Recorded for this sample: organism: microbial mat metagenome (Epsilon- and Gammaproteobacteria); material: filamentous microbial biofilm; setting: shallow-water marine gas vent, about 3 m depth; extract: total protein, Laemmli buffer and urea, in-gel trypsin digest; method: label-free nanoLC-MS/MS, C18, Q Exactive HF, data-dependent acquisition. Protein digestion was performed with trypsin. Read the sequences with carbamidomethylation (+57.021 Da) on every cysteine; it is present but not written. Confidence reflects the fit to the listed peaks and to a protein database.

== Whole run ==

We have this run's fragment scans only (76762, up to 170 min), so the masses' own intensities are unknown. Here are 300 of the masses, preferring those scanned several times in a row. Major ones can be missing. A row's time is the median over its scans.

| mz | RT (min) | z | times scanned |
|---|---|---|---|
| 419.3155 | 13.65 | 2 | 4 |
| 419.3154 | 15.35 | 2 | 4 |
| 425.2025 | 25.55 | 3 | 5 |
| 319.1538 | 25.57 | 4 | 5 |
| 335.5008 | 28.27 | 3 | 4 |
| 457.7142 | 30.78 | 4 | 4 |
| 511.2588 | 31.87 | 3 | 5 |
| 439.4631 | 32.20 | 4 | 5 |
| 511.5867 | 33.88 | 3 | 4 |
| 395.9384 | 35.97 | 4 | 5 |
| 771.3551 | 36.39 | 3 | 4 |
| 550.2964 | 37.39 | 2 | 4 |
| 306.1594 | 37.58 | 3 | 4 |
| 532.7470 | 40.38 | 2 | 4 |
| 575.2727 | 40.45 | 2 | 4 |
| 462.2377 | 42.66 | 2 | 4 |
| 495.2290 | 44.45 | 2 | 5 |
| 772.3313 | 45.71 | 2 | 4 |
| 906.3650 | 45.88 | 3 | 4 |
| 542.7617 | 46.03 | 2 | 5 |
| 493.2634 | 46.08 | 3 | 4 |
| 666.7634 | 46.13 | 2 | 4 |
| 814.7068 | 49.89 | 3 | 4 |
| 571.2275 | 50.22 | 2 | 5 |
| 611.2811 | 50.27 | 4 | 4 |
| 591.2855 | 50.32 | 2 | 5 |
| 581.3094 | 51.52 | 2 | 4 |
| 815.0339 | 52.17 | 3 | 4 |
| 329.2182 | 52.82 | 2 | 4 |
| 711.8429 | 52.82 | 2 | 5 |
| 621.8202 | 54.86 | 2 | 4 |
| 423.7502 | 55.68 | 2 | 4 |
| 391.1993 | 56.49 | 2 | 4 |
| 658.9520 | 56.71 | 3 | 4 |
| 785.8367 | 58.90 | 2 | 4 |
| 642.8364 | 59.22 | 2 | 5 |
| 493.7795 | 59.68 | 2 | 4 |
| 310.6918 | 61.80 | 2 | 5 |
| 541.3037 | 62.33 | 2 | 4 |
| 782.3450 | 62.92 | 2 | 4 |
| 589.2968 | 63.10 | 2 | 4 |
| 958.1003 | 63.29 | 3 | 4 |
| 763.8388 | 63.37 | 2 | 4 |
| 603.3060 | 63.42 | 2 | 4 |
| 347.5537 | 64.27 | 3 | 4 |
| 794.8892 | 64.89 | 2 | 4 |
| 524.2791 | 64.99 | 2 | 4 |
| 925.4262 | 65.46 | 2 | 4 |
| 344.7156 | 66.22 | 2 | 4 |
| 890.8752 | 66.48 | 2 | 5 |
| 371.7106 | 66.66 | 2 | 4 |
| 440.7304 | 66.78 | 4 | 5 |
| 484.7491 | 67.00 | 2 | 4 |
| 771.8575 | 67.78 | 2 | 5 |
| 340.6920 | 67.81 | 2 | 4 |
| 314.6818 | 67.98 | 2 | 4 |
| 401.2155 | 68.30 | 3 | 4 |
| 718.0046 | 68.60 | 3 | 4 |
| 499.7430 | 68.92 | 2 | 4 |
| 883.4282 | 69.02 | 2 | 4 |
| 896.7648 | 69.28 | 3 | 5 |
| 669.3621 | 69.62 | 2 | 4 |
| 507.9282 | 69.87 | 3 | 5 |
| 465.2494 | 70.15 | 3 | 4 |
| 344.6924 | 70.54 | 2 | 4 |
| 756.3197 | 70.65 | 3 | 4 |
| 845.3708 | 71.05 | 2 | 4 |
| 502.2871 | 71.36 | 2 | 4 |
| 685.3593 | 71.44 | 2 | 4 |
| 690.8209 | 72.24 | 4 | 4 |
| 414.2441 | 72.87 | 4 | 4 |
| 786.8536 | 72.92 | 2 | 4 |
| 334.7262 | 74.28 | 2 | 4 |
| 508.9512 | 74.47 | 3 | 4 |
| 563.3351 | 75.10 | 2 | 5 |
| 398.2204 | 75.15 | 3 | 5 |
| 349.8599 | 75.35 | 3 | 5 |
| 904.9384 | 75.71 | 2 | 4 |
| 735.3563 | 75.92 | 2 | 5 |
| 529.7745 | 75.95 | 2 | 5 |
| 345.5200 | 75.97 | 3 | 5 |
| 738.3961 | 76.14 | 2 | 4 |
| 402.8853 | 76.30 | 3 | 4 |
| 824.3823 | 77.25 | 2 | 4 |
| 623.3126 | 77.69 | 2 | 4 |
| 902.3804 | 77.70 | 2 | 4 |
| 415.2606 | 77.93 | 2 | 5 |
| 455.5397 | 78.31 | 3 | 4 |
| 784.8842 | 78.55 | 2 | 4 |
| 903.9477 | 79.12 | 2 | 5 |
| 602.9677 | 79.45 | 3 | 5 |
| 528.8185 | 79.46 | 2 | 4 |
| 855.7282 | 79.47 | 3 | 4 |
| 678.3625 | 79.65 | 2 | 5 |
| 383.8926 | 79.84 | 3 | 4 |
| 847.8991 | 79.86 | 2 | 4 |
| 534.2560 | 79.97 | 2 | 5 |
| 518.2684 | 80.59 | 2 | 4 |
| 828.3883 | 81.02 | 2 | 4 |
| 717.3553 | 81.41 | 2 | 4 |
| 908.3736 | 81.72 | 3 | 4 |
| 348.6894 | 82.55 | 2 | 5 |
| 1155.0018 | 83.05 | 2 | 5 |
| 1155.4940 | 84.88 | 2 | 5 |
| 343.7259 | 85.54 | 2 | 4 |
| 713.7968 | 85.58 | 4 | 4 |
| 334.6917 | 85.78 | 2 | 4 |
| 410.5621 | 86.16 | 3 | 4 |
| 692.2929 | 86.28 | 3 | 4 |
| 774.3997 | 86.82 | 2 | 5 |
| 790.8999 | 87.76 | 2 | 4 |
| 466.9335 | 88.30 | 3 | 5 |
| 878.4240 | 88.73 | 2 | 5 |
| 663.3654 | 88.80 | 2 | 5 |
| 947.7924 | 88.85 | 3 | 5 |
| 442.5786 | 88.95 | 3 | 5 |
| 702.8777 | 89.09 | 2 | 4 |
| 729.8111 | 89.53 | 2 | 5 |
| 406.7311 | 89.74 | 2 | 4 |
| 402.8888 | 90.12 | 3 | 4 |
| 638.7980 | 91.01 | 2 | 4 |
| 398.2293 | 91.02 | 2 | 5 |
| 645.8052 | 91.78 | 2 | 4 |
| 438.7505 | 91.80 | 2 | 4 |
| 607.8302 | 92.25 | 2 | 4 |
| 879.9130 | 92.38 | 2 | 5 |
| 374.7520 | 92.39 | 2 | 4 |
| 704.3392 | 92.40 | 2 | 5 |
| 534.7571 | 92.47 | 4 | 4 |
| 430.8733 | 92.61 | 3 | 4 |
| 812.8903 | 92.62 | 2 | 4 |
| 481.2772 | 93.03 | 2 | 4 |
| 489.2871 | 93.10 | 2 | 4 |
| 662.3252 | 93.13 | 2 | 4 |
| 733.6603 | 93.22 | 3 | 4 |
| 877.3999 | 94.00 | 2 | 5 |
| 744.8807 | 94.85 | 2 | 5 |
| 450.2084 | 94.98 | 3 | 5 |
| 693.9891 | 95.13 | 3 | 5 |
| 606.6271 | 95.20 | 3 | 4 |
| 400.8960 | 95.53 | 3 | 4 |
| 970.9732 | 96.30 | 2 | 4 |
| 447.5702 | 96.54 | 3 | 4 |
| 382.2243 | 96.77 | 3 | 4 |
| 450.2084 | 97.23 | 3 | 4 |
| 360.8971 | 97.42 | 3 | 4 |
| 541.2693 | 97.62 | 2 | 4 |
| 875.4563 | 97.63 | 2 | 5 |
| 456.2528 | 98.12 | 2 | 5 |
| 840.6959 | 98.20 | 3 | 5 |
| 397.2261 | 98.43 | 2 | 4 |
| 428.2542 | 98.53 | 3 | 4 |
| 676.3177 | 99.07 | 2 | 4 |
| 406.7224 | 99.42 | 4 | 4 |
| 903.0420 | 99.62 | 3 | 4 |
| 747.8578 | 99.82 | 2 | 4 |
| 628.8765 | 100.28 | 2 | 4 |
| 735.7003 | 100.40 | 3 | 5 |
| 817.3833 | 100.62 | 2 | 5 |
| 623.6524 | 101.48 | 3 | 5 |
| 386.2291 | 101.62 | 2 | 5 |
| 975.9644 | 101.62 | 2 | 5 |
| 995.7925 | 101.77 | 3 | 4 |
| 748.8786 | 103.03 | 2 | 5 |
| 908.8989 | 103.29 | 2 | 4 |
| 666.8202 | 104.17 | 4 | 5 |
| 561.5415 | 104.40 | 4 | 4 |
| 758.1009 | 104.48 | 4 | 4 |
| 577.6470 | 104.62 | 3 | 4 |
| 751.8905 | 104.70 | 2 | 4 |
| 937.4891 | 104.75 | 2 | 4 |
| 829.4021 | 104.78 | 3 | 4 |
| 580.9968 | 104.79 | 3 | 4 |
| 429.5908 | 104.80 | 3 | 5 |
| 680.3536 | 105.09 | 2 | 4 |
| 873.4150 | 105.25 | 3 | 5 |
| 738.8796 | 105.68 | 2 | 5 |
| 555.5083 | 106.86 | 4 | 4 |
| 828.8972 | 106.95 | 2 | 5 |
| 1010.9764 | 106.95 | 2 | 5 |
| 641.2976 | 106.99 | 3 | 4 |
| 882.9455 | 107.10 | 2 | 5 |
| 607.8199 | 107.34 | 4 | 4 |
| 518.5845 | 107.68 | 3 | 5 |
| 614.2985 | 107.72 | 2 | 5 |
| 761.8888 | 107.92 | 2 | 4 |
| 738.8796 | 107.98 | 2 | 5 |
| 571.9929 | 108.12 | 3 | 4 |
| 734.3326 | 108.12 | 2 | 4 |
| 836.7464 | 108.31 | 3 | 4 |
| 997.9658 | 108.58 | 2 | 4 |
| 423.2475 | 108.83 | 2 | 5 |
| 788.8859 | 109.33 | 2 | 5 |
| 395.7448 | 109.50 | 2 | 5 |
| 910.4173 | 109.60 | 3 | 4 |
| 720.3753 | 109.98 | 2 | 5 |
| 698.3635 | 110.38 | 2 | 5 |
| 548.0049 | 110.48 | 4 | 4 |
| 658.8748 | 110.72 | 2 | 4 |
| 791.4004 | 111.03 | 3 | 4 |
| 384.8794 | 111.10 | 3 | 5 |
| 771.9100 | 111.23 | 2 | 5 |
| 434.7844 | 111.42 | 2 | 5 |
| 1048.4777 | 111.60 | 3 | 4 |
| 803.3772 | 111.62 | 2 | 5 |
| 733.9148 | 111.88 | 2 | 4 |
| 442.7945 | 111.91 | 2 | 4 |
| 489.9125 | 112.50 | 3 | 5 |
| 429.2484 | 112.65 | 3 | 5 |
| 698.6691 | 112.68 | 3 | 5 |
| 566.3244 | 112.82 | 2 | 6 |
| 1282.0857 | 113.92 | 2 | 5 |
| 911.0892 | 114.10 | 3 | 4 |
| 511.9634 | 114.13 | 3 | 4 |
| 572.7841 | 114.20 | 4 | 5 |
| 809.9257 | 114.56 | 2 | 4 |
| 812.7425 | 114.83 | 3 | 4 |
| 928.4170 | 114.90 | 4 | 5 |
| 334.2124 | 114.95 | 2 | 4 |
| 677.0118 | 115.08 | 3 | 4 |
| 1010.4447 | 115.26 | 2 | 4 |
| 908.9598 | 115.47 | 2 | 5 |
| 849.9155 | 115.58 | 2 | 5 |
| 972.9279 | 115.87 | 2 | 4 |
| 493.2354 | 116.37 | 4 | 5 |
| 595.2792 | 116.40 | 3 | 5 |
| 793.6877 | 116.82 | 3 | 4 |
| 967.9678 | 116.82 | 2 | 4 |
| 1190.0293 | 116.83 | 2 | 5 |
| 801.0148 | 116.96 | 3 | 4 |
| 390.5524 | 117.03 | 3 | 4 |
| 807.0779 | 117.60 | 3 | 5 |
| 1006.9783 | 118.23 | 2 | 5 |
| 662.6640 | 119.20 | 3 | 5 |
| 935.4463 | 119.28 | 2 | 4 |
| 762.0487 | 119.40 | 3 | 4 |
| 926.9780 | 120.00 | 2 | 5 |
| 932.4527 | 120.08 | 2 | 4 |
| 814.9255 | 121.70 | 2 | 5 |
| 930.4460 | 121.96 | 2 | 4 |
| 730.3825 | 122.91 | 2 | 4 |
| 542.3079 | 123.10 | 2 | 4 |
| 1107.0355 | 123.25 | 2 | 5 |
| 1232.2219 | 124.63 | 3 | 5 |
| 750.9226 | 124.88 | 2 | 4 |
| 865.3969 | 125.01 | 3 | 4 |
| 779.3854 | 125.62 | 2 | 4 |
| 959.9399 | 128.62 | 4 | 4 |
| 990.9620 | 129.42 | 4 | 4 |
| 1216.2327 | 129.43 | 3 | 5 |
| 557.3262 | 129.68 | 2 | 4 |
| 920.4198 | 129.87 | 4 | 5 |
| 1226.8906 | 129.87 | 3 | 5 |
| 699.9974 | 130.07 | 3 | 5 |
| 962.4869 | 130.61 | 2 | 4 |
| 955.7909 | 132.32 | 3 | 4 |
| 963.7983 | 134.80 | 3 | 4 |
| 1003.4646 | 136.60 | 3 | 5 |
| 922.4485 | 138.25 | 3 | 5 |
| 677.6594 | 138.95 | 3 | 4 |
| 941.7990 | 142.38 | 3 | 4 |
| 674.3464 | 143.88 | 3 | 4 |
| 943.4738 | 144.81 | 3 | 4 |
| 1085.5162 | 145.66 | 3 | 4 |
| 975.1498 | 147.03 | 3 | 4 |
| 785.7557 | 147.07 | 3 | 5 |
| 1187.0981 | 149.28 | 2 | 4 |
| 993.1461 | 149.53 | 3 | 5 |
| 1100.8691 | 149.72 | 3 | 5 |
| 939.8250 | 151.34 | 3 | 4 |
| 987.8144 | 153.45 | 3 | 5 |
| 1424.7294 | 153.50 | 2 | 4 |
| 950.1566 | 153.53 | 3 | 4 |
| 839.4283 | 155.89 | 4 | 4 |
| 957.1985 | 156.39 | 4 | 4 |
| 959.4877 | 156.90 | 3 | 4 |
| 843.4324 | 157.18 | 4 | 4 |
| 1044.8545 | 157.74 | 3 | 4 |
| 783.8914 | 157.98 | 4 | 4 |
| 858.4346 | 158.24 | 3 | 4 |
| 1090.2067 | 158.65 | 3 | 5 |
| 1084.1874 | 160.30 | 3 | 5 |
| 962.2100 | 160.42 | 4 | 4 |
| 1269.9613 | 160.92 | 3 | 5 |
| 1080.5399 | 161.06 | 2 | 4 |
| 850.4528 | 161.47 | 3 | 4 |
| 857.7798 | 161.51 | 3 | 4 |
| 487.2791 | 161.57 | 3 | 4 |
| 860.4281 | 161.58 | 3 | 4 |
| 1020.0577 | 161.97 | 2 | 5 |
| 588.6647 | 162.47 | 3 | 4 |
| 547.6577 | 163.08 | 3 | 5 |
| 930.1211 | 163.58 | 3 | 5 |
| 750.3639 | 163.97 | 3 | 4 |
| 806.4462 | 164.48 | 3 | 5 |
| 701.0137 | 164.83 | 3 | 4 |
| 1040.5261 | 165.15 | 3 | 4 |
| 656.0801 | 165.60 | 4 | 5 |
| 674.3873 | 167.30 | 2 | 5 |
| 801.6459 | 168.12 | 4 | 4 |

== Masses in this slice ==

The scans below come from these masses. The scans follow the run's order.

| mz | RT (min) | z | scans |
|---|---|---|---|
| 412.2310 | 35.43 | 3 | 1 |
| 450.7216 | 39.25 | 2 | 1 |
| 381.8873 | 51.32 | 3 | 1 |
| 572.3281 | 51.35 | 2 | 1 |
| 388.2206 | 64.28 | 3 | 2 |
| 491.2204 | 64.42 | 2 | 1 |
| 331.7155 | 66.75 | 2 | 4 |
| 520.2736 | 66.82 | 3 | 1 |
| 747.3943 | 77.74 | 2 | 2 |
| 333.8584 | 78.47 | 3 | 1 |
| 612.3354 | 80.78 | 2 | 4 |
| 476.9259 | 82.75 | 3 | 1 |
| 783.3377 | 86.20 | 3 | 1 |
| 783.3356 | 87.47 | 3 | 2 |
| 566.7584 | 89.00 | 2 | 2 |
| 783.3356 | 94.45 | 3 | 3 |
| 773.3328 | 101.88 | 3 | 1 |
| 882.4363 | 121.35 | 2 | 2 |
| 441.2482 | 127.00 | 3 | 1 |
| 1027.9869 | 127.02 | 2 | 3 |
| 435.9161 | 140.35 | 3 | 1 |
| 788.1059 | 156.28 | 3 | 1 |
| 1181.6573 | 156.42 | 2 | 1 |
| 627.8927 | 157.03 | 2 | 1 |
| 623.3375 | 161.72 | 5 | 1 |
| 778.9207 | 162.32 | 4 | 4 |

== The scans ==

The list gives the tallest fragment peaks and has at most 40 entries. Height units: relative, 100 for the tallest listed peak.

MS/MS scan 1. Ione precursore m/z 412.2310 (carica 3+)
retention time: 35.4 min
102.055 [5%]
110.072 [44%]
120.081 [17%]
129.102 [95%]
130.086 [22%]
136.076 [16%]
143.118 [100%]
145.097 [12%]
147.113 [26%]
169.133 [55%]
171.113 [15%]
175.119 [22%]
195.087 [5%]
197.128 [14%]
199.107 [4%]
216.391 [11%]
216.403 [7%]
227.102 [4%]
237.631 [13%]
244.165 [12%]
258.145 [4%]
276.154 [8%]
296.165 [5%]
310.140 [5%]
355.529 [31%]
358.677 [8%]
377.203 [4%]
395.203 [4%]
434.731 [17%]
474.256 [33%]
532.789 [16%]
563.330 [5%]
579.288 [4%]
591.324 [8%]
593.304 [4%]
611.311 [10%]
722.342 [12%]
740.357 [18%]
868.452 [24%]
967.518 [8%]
Peak assignments:
a2 143.118
y1-H2O 129.102
internal-PV-CO 169.133
H immonium 110.072
y4 474.256
y9 3+ 355.529
y1 147.113
y7 868.452
y1-NH3 130.086
y6 740.357
y7 2+ 434.731
y9 2+ 532.789
b2 171.113
internal-PV 197.128
y4 2+ 237.631
y6-H2O 722.342
y5 611.311
internal-PVKEH 591.324
y8 967.518
y2 276.154
E immonium 102.055
y2-H2O 258.145
y3 377.203
internal-PT 199.107
internal-KEH 395.203
y5-H2O 593.304
Candidate peptides: {"GIPVKEHPTEK": "confident"}

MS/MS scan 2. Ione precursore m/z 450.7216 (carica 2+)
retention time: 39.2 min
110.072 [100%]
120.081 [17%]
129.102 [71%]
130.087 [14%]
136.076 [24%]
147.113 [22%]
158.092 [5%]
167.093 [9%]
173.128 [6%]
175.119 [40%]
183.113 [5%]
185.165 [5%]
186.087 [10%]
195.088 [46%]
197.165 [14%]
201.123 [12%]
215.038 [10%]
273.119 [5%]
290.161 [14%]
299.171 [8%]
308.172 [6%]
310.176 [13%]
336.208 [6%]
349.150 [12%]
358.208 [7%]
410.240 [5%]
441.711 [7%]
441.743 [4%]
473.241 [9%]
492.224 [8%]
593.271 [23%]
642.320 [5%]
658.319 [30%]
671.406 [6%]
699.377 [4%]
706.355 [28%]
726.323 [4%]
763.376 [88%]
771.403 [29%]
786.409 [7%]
Peak assignments:
H immonium 110.072
y7 763.376
b2 195.088
y1 175.119
y6 706.355
y5 593.271
b3-H2O 290.161
a2 167.093
y4 492.224
prec-H2O 2+ 441.711
b3 308.172
y2-NH3 273.119
y1-NH3 158.092
b7 726.323
Candidate peptides: {"HGLTAMDR": "confident"}

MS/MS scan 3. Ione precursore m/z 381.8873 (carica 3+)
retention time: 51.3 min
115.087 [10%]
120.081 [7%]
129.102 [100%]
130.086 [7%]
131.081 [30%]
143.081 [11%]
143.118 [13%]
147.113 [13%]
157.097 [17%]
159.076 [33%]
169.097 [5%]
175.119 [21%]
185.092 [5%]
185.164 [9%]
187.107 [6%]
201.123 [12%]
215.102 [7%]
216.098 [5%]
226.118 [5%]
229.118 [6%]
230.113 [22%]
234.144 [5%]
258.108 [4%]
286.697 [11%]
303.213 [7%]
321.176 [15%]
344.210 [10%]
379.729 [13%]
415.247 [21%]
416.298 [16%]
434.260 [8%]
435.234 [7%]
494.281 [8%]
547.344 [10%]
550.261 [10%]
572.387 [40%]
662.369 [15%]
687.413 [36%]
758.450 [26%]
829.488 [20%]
Peak assignments:
a2 129.102
y5 572.387
y6 687.413
internal-SA 159.076
internal-SA-CO 131.081
y7 758.450
internal-SAA 230.113
y8 2+ 415.247
y1 175.119
y8 829.488
b2 157.097
y3 416.298
y7 2+ 379.729
y5 2+ 286.697
internal-AA 143.081
internal-AA-CO 115.087
y6 2+ 344.210
y10 2+ 494.281
y2 303.213
internal-VS 187.107
b3-H2O 226.118
internal-VS-H2O 169.097
internal-AAD 258.108
Candidate peptides: {"GVSAAADGVIKR": "confident"}

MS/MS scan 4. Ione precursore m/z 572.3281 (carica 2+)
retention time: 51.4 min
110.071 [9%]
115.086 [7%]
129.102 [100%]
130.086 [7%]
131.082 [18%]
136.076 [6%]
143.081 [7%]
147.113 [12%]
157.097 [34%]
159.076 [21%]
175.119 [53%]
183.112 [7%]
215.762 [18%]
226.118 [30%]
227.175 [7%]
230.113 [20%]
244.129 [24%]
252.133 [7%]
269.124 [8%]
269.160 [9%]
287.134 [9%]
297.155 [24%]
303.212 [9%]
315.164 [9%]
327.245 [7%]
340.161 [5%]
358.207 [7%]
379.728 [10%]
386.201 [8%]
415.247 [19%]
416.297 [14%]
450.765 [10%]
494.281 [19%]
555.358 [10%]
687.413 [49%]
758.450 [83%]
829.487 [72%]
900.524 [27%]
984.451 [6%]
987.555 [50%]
Same neutral mass as scan 3, in a different charge state and at about the same time. Recurring here: scan 3's y2, y3, y6, y7, y7 2+, y8, y8 2+ and y10 2+.
Peak assignments:
a2 129.102
y7 758.450
y8 829.487
y1 175.119
y10 987.555
y6 687.413
b2 157.097
b3-H2O 226.118
y9 900.524
b3 244.129
b4-H2O 297.155
internal-SA 159.076
internal-SAA 230.113
y8 2+ 415.247
y10 2+ 494.281
internal-SA-CO 131.082
y3 416.297
y9 2+ 450.765
y7 2+ 379.728
y5-NH3 555.358
y2 303.212
b4 315.164
b5 386.201
a5 358.207
internal-AA-CO 115.086
internal-AA 143.081
Candidate peptides: {"GVSAAADGVIKR": "confident"}

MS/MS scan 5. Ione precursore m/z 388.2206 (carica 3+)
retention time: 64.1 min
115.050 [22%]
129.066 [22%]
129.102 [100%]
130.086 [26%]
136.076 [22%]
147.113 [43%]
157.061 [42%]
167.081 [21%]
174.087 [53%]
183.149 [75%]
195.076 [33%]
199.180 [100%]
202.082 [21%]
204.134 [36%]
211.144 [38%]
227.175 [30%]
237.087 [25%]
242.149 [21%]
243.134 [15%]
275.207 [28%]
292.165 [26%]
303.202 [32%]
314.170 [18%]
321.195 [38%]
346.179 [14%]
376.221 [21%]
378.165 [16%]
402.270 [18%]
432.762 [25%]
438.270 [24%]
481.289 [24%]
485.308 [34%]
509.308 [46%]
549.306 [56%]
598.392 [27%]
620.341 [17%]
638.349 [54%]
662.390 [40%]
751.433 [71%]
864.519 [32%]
Peak assignments:
y1-H2O 129.102
y6 751.433
y5 638.349
a2 174.087
y4 509.308
y1 147.113
y8 3+ 321.195
y7 864.519
y2 275.207
y1-NH3 130.086
y7 2+ 432.762
y3 438.270
y8 2+ 481.289
Y immonium 136.076
y6 2+ 376.221
b2 202.082
internal-LEA 314.170
y5-H2O 620.341
Candidate peptides: {"NSPLLEAYKK": "confident"}

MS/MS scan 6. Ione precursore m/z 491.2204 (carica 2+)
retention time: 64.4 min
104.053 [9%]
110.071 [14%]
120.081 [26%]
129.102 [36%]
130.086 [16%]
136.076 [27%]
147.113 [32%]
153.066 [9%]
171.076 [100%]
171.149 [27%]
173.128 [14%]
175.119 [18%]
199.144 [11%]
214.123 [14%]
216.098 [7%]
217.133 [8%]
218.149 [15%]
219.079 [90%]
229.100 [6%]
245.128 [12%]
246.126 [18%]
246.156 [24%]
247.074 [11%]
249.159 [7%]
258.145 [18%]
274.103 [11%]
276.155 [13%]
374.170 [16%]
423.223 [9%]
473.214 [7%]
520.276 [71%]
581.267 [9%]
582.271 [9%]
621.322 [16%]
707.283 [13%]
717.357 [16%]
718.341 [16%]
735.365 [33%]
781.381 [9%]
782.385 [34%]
Peak assignments:
a2 219.079
y4 520.276
y1-H2O 129.102
y6 735.365
y1 147.113
F immonium 120.081
y2-H2O 258.145
y5 621.322
y6-H2O 717.357
y6-NH3 718.341
internal-PFE 374.170
y1-NH3 130.086
y2 276.155
internal-PF 245.128
b2 247.074
y3 423.223
M immonium 104.053
internal-PF-CO 217.133
internal-NT 216.098
Candidate peptides: {"DMNTPFEK": "confident"}

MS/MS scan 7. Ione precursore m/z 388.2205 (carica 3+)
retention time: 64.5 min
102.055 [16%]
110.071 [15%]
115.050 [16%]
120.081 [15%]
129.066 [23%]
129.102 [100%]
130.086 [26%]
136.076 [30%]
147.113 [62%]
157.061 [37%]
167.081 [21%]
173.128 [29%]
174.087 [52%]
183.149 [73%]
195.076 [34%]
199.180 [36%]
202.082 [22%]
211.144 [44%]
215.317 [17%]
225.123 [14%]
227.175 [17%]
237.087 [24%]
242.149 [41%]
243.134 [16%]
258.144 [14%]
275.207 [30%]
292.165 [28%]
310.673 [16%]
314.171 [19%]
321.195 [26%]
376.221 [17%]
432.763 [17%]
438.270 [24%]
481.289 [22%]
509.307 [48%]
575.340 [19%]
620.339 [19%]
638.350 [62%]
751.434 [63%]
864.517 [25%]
The same precursor as scan 5 and at about the same time. The peaks in common include that scan's y4, y5, y6, y6 2+, y7, y7 2+, y8 2+ and y8 3+.
Peak assignments:
y1-H2O 129.102
internal-PL-CO 183.149
y6 751.434
y5 638.350
y1 147.113
a2 174.087
y4 509.307
internal-PL 211.144
internal-LL-CO 199.180
Y immonium 136.076
y2 275.207
internal-YK 292.165
y1-NH3 130.086
y8 3+ 321.195
y7 864.517
y3 438.270
b2 202.082
y8 2+ 481.289
internal-LEA 314.171
y5-H2O 620.339
y6 2+ 376.221
y7 2+ 432.763
internal-LL 227.175
internal-LE 243.134
E immonium 102.055
y5-H2O 2+ 310.673
internal-LE-H2O 225.123
Candidate peptides: {"NSPLLEAYKK": "confident"}

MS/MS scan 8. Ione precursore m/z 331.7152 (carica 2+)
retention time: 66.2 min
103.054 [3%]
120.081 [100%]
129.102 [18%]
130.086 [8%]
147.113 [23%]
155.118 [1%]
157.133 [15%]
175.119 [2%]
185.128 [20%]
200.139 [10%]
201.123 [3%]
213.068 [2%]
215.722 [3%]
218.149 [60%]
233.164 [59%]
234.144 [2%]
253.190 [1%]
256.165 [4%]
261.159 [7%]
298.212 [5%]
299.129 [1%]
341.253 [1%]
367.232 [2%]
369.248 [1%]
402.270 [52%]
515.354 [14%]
Peak assignments: none made
Candidate peptides: no reliable match

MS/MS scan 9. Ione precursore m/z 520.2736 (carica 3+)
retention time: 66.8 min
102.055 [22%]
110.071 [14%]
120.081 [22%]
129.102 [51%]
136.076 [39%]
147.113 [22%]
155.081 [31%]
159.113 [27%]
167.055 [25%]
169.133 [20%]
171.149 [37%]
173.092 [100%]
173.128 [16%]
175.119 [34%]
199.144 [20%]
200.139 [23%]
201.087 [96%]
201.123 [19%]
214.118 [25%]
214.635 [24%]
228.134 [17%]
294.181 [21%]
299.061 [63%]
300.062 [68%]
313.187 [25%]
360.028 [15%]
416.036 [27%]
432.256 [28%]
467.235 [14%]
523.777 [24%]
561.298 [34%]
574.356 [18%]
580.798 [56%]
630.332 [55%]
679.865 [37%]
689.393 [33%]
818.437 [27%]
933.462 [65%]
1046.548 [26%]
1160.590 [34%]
Peak assignments:
a2 173.092
b2 201.087
y8 933.462
y10 2+ 580.798
y11 2+ 630.332
internal-VV-CO 171.149
y12 2+ 679.865
y5 561.298
y1 175.119
y10 1160.590
y6 689.393
y4 432.256
y7 818.437
y9 1046.548
internal-VN 214.118
internal-VVN 313.187
y9 2+ 523.777
internal-NL-CO 200.139
E immonium 102.055
internal-VV 199.144
internal-NL 228.134
y8 2+ 467.235
Candidate peptides: {"AEVVNLDEKESGIR": "confident"}

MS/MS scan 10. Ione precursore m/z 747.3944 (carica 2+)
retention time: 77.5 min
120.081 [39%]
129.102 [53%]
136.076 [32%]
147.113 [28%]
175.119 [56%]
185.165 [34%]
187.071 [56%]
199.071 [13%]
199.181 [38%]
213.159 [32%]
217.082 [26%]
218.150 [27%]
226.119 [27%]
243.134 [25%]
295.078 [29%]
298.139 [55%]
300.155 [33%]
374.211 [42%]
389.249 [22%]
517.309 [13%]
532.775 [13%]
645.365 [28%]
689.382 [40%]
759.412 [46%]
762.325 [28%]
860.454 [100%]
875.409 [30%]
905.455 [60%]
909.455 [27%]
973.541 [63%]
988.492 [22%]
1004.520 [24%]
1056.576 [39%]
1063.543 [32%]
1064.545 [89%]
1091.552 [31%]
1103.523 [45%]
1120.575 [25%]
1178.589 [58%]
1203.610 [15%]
Peak assignments:
y7 860.454
y8 973.541
y1 175.119
y6 759.412
b3 374.211
y9-CH4SO 1056.576
a2 199.181
y5 645.365
y9 1120.575
y3 389.249
y10-CH4SO 1203.610
y4 517.309
Candidate peptides: {"LIM[Oxidation]M[Oxidation]LTNQQTIR": "confident"}

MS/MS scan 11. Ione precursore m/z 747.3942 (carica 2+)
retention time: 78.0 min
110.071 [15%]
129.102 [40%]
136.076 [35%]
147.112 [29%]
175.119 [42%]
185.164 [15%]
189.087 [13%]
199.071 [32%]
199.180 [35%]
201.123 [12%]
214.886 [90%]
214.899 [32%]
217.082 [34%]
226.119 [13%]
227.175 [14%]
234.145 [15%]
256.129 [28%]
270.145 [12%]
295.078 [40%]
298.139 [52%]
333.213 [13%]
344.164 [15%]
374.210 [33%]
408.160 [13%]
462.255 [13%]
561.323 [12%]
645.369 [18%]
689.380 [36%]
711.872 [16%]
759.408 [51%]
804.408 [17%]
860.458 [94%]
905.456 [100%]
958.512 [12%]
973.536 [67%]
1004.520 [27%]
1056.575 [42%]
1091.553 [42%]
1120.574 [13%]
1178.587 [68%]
The same precursor as scan 10 and at about the same time. Recurring here: that scan's b3, y1, y5, y6, y7, y8 and y9.
Peak assignments:
y7 860.458
y8 973.536
y6 759.408
y9-CH4SO 1056.575
y1 175.119
a2 199.180
b3 374.210
y5 645.369
b2 227.175
y9 1120.574
internal-IM[Oxidation]M[Oxidation] 408.160
Candidate peptides: {"LIM[Oxidation]M[Oxidation]LTNQQTIR": "confident"}

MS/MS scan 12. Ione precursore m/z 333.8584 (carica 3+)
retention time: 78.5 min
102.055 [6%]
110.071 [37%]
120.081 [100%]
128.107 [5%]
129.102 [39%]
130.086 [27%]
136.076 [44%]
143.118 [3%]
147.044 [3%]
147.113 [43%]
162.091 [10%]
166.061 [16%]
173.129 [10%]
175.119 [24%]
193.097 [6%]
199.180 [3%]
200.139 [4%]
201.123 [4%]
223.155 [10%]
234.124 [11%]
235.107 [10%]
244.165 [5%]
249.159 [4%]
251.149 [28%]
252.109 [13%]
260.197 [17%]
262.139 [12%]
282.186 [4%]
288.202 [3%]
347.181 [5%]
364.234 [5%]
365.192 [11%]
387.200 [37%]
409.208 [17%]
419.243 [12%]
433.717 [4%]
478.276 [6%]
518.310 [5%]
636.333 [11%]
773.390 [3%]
Peak assignments:
F immonium 120.081
y1 147.113
y1-H2O 129.102
y6 2+ 387.200
H immonium 110.071
internal-IH 251.149
y1-NH3 130.086
y3 409.208
internal-HN 252.109
y2 262.139
internal-IHN 365.192
y5 636.333
internal-IH-CO 223.155
b4 478.276
b3 364.234
y6 773.390
a2 199.180
Candidate peptides: {"LIHNIFDK": "probable"}

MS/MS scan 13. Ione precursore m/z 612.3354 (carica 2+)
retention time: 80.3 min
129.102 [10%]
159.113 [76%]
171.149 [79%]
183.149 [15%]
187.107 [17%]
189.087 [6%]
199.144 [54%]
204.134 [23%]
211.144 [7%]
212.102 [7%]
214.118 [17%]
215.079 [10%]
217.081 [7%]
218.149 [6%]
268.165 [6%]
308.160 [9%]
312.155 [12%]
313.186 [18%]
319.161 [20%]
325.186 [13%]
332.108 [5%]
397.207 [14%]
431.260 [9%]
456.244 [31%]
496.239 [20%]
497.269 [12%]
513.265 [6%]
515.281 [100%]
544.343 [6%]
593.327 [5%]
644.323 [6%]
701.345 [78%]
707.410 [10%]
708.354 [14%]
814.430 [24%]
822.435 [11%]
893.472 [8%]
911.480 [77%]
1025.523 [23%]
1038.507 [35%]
Peak assignments:
y5 515.281
a2 171.149
y7 701.345
y9 911.480
b2 199.144
y9 2+ 456.244
y8 814.430
y2 204.134
y10 1025.523
y3 319.161
b3 313.186
y2-NH3 187.107
internal-VN 214.118
internal-PL-CO 183.149
internal-PLGE 397.207
internal-NPL 325.186
y5-H2O 497.269
internal-PVD 312.155
y1-H2O 129.102
y9-H2O 893.472
internal-NP 212.102
internal-PL 211.144
y10 2+ 513.265
internal-PLG 268.165
y6 644.323
internal-PLGEPV 593.327
Candidate peptides: {"VVNPLGEPVDGK": "confident"}

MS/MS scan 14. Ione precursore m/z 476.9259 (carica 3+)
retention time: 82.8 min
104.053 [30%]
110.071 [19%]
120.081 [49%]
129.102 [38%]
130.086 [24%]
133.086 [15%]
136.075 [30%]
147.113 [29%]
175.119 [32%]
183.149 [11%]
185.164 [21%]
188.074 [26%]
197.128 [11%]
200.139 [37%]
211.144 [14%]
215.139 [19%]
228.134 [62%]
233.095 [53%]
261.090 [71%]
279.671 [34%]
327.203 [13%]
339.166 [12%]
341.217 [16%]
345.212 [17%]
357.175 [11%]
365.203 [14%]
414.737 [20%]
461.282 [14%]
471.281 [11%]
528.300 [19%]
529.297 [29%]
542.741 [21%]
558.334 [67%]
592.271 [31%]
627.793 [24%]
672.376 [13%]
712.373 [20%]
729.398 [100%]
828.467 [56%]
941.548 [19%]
Peak assignments: none made
Candidate peptides: no reliable match

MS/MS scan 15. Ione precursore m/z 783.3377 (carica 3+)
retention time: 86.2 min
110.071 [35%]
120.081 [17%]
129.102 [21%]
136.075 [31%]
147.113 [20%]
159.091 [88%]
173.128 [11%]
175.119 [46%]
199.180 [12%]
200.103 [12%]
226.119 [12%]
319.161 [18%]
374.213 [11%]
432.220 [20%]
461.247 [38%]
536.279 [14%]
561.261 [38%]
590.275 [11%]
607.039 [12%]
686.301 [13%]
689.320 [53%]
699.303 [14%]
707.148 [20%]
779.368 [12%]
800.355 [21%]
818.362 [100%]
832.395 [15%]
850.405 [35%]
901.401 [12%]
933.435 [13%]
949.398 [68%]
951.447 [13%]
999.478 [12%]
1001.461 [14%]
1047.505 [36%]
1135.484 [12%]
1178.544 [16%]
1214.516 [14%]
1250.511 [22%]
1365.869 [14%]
Peak assignments: none made
Candidate peptides: no reliable match

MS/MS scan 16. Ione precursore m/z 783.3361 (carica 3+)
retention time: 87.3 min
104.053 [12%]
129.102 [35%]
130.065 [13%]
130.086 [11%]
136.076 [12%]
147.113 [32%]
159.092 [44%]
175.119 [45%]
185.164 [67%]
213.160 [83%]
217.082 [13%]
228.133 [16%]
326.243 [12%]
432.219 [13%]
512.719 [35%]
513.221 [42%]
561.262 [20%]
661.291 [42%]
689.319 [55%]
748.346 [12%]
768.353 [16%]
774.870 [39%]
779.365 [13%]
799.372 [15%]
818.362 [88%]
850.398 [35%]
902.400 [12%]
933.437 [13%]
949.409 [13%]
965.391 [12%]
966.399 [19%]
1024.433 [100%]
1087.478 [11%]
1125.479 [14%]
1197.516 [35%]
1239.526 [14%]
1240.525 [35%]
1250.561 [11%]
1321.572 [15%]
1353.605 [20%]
Peak assignments: none made
Candidate peptides: no reliable match

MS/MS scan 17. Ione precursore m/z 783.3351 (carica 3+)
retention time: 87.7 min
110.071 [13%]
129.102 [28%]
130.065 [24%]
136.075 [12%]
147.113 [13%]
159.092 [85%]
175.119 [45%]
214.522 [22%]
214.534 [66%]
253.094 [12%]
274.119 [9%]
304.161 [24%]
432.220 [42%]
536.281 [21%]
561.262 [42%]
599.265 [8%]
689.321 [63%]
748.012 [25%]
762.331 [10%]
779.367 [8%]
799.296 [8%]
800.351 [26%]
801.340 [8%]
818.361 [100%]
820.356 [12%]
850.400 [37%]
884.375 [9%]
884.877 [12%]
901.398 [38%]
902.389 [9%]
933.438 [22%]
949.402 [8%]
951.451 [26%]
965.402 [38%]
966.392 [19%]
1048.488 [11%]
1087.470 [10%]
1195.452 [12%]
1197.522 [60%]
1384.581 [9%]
Peak assignments: none made
Candidate peptides: no confident match

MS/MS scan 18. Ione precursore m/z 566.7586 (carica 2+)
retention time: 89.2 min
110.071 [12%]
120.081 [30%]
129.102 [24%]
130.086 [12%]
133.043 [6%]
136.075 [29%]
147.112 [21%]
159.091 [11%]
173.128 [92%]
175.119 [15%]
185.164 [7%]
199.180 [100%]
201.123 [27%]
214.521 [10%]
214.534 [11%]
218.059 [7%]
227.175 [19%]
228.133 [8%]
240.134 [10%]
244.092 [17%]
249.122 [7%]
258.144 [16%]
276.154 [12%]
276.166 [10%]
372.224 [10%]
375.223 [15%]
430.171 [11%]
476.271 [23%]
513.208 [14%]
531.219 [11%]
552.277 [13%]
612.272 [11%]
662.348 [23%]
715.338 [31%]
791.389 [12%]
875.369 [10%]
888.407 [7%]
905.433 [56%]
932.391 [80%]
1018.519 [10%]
Peak assignments:
a2 173.128
y7 932.391
y5 715.338
F immonium 120.081
Y immonium 136.075
b2 201.123
b3 258.144
y1 175.119
y4 552.277
y6 875.369
y2 276.166
b3-H2O 240.134
internal-GC 218.059
C(cam) immonium 133.043
Candidate peptides: {"SLGCYFETR": "confident"}

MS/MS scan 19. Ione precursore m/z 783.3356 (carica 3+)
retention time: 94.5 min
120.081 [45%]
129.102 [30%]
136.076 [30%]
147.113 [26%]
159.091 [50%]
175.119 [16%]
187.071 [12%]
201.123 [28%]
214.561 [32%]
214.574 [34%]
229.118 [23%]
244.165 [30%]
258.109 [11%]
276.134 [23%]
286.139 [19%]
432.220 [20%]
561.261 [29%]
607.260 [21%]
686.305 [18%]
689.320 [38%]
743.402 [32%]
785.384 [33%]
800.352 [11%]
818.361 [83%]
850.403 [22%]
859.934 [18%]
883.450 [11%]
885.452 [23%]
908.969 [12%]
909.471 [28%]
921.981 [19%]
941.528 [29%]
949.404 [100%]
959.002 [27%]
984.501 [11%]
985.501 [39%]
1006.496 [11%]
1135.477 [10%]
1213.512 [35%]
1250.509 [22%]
Peak assignments: none made
Candidate peptides: no peptide assigned

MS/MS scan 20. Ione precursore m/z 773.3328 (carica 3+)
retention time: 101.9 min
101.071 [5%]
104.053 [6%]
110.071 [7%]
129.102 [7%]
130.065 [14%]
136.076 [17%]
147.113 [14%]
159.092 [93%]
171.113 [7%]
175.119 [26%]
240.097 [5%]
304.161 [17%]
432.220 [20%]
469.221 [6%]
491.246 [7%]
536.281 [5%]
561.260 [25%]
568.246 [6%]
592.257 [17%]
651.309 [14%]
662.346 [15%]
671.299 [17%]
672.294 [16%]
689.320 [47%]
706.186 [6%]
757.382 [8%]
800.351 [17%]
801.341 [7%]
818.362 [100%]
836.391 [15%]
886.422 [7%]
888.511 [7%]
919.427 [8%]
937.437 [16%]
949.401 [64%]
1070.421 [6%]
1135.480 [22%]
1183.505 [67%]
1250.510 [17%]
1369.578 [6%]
Peak assignments:
y6 818.362
W immonium 159.092
b12 1183.505
y7 949.401
y5 689.320
y1 175.119
y4 561.260
y8 1135.480
y3 432.220
y9 1250.510
b12 2+ 592.257
y2 304.161
y6-H2O 800.351
y5-NH3 672.294
b10 937.437
b9 836.391
b6 651.309
b10-H2O 919.427
b2 171.113
H immonium 110.071
y6-NH3 801.341
M immonium 104.053
b13 1369.578
b10 2+ 469.221
y8 2+ 568.246
b5 536.281
Q immonium 101.071
Candidate peptides: {"IGEVHDGGATMDWMEQEQER": "confident"}

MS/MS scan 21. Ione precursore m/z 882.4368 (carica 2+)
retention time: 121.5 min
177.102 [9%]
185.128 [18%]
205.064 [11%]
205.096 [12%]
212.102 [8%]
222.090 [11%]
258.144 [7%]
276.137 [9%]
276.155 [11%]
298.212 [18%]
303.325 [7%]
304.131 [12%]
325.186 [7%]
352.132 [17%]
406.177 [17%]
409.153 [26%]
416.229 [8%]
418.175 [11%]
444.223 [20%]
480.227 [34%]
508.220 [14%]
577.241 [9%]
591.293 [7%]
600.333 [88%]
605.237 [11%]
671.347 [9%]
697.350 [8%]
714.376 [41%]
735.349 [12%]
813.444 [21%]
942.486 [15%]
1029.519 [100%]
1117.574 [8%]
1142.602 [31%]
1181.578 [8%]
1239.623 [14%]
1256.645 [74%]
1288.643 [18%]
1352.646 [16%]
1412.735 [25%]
Peak assignments: none made
Candidate peptides: none found

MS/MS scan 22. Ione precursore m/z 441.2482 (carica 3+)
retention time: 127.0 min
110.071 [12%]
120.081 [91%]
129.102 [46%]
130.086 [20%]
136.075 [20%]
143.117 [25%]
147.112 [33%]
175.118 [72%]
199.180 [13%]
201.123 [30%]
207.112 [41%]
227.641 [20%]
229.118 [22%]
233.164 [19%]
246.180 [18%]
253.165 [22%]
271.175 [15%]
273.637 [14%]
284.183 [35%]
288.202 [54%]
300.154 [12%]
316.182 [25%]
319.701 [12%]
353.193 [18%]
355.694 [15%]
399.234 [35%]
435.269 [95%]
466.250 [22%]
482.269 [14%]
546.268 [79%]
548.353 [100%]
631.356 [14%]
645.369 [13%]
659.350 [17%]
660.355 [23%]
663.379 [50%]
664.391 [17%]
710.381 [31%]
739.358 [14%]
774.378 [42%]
Peak assignments:
y4 548.353
y3 435.269
F immonium 120.081
b4 546.268
y1 175.118
y2 288.202
y5 663.379
b6 774.378
b3 399.234
b6-CH4SO 710.381
internal-LD-CO 201.123
internal-LD 229.118
b2-NH3 253.165
b5 659.350
y2-NH3 271.175
a5 631.356
b4-CH4SO 482.269
b4 2+ 273.637
y5-H2O 645.369
Candidate peptides: {"LREM[Oxidation]LDLFLR": "confident"}

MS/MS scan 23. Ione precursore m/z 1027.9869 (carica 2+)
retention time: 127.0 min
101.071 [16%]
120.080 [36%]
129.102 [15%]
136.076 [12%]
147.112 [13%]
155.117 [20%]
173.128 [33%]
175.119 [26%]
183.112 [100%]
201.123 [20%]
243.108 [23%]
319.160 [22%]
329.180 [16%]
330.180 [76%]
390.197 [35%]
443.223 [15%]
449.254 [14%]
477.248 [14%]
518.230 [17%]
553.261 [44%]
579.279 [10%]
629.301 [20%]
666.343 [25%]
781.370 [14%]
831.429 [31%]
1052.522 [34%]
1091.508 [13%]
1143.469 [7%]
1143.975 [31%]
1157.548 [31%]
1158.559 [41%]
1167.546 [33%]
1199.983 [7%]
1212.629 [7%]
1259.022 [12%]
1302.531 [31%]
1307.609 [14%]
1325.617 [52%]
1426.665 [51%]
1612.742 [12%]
Peak assignments:
b2-H2O 183.112
y13 1325.617
y14 1426.665
y5 553.261
y4 390.197
y10 1052.522
y11 1167.546
a2 173.128
y6 666.343
internal-QN 243.108
y3 319.160
b2 201.123
b5 629.301
b3 329.180
Q immonium 101.071
b4 443.223
y1-H2O 129.102
y13-H2O 1307.609
y7 781.370
y1 147.112
Y immonium 136.076
y15 1612.742
Candidate peptides: {"SIQNWTGTN[Deamidated]GTLDIYAGDK": "confident"}

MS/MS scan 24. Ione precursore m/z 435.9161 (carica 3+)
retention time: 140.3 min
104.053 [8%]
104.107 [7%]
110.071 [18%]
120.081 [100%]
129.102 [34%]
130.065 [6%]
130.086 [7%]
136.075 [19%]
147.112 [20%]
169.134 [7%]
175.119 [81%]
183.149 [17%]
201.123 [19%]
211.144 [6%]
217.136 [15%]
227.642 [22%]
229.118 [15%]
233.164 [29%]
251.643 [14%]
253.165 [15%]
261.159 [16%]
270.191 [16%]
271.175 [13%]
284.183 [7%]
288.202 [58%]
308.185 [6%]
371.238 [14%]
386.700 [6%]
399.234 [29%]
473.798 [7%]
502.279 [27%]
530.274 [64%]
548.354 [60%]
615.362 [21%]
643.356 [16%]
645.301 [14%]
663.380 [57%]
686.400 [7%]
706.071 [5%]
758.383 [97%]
Against scan 22, this peptide measures about 16.00 Da lighter. The peaks in common include that scan's b3, y1, y2, y4 and y5. Moved by the same mass: that scan's b4 to 530.274, b5 to 643.356, b6 to 758.383.
Peak assignments:
F immonium 120.081
b6 758.383
y1 175.119
b4 530.274
y4 548.354
y2 288.202
y5 663.380
b3 399.234
internal-LF-CO 233.164
a4 502.279
a5 615.362
internal-LD-CO 201.123
internal-LF 261.159
b5 643.356
b2 270.191
internal-LD 229.118
b2-NH3 253.165
a3 371.238
y2-NH3 271.175
M immonium 104.053
Candidate peptides: {"LREMLDLFLR": "confident"}

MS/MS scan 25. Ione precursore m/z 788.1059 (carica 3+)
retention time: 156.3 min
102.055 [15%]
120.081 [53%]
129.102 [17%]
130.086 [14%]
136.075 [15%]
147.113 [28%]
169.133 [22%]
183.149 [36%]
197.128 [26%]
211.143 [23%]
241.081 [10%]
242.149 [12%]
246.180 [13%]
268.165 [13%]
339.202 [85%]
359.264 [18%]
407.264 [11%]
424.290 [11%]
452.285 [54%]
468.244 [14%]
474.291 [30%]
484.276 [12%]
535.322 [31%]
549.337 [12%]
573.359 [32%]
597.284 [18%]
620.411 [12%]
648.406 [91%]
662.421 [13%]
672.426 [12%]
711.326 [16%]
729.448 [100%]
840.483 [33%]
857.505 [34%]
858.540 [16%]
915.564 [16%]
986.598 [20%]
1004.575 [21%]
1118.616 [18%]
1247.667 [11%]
Peak assignments:
y7 729.448
b6 648.406
internal-PIQ 339.202
internal-PIQL 452.285
F immonium 120.081
internal-PI-CO 183.149
y8 857.505
y8-NH3 840.483
y5 573.359
b5 535.322
y4 474.291
y1 147.113
b2 197.128
internal-PI 211.143
a2 169.133
y9 1004.575
b10 986.598
internal-PIGAEE 597.284
y3 359.264
y10 1118.616
y1-H2O 129.102
b8 858.540
b9 915.564
E immonium 102.055
internal-PIGAE 468.244
y1-NH3 130.086
internal-PIG 268.165
internal-PIQLPI 662.421
y2 246.180
internal-PIQLP 549.337
y6 672.426
a6 620.411
internal-IQ 242.149
b4 407.264
y11 1247.667
Candidate peptides: {"PVPIQLPIGAEENFQGVVDLVK": "confident"}

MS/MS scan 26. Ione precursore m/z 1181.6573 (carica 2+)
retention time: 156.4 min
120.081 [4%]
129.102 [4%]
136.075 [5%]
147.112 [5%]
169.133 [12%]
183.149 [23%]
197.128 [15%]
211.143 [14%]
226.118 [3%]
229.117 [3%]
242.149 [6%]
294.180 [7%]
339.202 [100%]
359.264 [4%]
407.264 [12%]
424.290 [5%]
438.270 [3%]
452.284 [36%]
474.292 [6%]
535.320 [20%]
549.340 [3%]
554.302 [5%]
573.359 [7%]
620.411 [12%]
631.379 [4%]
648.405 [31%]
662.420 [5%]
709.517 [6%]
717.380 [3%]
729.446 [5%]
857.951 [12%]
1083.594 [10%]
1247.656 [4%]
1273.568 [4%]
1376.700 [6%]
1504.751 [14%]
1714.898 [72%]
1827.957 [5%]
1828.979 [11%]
Same neutral mass as scan 25, at another charge and at about the same time. Recurring here: scan 25's b5, b6, y1, y3, y4, y5, y7 and y11.
Peak assignments:
internal-PIQ 339.202
y16 1714.898
internal-PIQL 452.284
b6 648.405
internal-PI-CO 183.149
b5 535.320
b2 197.128
internal-PI 211.143
y14 1504.751
a2 169.133
b4 407.264
y16 2+ 857.951
a6 620.411
y20 2+ 1083.594
b3 294.180
y5 573.359
internal-IQ 242.149
y4 474.292
y12 1376.700
internal-PIQLPI 662.420
y7 729.446
y1 147.112
b6-NH3 631.379
y11 1247.656
y1-H2O 129.102
y3 359.264
F immonium 120.081
internal-VPIQ 438.270
internal-PIQLP 549.340
internal-DL 229.117
Candidate peptides: {"PVPIQLPIGAEENFQGVVDLVK": "confident"}

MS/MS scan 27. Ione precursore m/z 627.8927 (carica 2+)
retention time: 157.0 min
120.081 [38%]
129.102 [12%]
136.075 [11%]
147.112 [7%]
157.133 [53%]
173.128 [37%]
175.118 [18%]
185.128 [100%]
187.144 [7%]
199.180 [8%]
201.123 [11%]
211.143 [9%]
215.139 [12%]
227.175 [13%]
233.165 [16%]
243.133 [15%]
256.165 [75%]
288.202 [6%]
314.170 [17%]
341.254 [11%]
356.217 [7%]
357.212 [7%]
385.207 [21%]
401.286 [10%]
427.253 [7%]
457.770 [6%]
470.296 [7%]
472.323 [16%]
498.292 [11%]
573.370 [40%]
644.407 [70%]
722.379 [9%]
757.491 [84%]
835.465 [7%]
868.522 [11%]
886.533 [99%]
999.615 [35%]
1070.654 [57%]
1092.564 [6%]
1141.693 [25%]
Peak assignments:
b2 185.128
y8 886.533
y7 757.491
b3 256.165
y6 644.407
y10 1070.654
a2 157.133
y5 573.370
y9 999.615
y11 1141.693
internal-AALE 385.207
y1 175.118
internal-ALE 314.170
y4 472.323
internal-LE 243.133
internal-LL 227.175
internal-LE-CO 215.139
b5 498.292
y8-H2O 868.522
y3 401.286
internal-LL-CO 199.180
internal-LEL 356.217
a5 470.296
internal-ALEL 427.253
internal-LATA 357.212
y2 288.202
Candidate peptides: {"IAALELATALLR": "confident"}

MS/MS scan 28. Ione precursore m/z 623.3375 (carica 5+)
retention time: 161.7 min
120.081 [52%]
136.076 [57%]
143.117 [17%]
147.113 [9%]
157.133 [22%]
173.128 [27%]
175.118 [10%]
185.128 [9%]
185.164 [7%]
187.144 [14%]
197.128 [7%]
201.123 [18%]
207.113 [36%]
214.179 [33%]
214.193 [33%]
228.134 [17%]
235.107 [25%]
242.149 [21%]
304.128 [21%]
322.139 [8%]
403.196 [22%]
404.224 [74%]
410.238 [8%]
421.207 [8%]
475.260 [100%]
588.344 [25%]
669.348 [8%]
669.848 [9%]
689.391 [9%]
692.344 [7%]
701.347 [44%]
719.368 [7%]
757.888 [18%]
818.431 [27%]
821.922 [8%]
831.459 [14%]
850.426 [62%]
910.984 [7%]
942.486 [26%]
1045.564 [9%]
Peak assignments:
y5 475.260
y4 404.224
y19 2+ 850.426
Y immonium 136.076
y15 2+ 701.347
a2 207.113
b9 818.431
y21 2+ 942.486
y6 588.344
b2 235.107
b4-H2O 403.196
internal-LA-CO 157.133
b3-H2O 304.128
internal-VAA 242.149
y16 2+ 757.888
internal-AGV 228.134
y9 831.459
y1 175.118
b12 1045.564
y7 689.391
internal-LA 185.128
y15-CH4SO 2+ isotope 669.848
b3 322.139
y18 2+ 821.922
b4 421.207
y15-CH4SO 2+ 669.348
y15-H2O 2+ 692.344
b8 719.368
Candidate peptides: {"AYSVVAAGVGLGLAALGGAIGM[Oxidation]GHTAAATIAGTAR": "confident"}

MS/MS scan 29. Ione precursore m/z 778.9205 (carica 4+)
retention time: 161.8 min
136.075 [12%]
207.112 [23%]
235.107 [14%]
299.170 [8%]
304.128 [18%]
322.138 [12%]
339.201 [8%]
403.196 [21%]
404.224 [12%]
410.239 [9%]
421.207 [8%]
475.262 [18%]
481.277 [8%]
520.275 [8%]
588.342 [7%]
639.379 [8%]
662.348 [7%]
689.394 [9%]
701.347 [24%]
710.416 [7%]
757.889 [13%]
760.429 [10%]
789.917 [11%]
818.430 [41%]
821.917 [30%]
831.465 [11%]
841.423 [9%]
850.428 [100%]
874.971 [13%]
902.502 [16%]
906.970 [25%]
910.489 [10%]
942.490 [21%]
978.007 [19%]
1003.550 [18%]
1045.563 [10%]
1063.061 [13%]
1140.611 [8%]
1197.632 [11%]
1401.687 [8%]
Same neutral mass as scan 28, in a different charge state and at about the same time. Recurring here: that scan's y6, y7, y9, y15 2+, y16 2+, y18 2+, y19 2+ and y21 2+.
Peak assignments:
y19 2+ 850.428
y19-CH4SO 2+ 818.430
y18 2+ 821.917
y20 2+ 906.970
y15 2+ 701.347
a2 207.112
b4-H2O 403.196
y21 2+ 942.490
y22 2+ 978.007
b3-H2O 304.128
y5 475.262
y11 1003.550
y10 902.502
b2 235.107
y16 2+ 757.889
y20-CH4SO 2+ 874.971
y24 2+ 1063.061
b3 322.138
Y immonium 136.075
y4 404.224
y9 831.465
y13 1197.632
y18-CH4SO 2+ 789.917
y8 760.429
y21-CH4SO 2+ 910.489
b12 1045.563
y7 689.394
y19-H2O 2+ 841.423
y12 1140.611
internal-VAAG 299.170
b4 421.207
y15 1401.687
b5 520.275
y6 588.342
b7 662.348
Candidate peptides: {"AYSVVAAGVGLGLAALGGAIGM[Oxidation]GHTAAATIAGTAR": "confident"}

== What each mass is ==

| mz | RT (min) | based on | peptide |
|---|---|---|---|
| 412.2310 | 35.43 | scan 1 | GIPVKEHPTEK |
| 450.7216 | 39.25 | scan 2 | HGLTAMDR |
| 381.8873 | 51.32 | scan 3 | GVSAAADGVIKR |
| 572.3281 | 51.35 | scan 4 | GVSAAADGVIKR |
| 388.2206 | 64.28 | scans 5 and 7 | NSPLLEAYKK |
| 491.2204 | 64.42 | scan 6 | DMNTPFEK |
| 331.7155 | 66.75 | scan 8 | no label |
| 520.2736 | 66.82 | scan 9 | AEVVNLDEKESGIR |
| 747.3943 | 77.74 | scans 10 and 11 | LIM[Oxidation]M[Oxidation]LTNQQTIR |
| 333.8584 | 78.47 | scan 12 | LIHNIFDK |
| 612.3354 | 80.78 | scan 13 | VVNPLGEPVDGK |
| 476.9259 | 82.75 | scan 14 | no label |
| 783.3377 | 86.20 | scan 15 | no label |
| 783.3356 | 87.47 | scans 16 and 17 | no label |
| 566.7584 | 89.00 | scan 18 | SLGCYFETR |
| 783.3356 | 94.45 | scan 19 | no label |
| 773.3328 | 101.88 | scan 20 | IGEVHDGGATMDWMEQEQER |
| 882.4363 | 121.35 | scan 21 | no label |
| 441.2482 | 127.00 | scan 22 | LREM[Oxidation]LDLFLR |
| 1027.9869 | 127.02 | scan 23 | SIQNWTGTN[Deamidated]GTLDIYAGDK |
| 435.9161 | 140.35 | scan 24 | LREMLDLFLR |
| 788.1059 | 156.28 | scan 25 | PVPIQLPIGAEENFQGVVDLVK |
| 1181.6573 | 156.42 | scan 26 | PVPIQLPIGAEENFQGVVDLVK |
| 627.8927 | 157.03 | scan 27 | IAALELATALLR |
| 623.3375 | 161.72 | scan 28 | AYSVVAAGVGLGLAALGGAIGM[Oxidation]GHTAAATIAGTAR |
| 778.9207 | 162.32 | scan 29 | AYSVVAAGVGLGLAALGGAIGM[Oxidation]GHTAAATIAGTAR |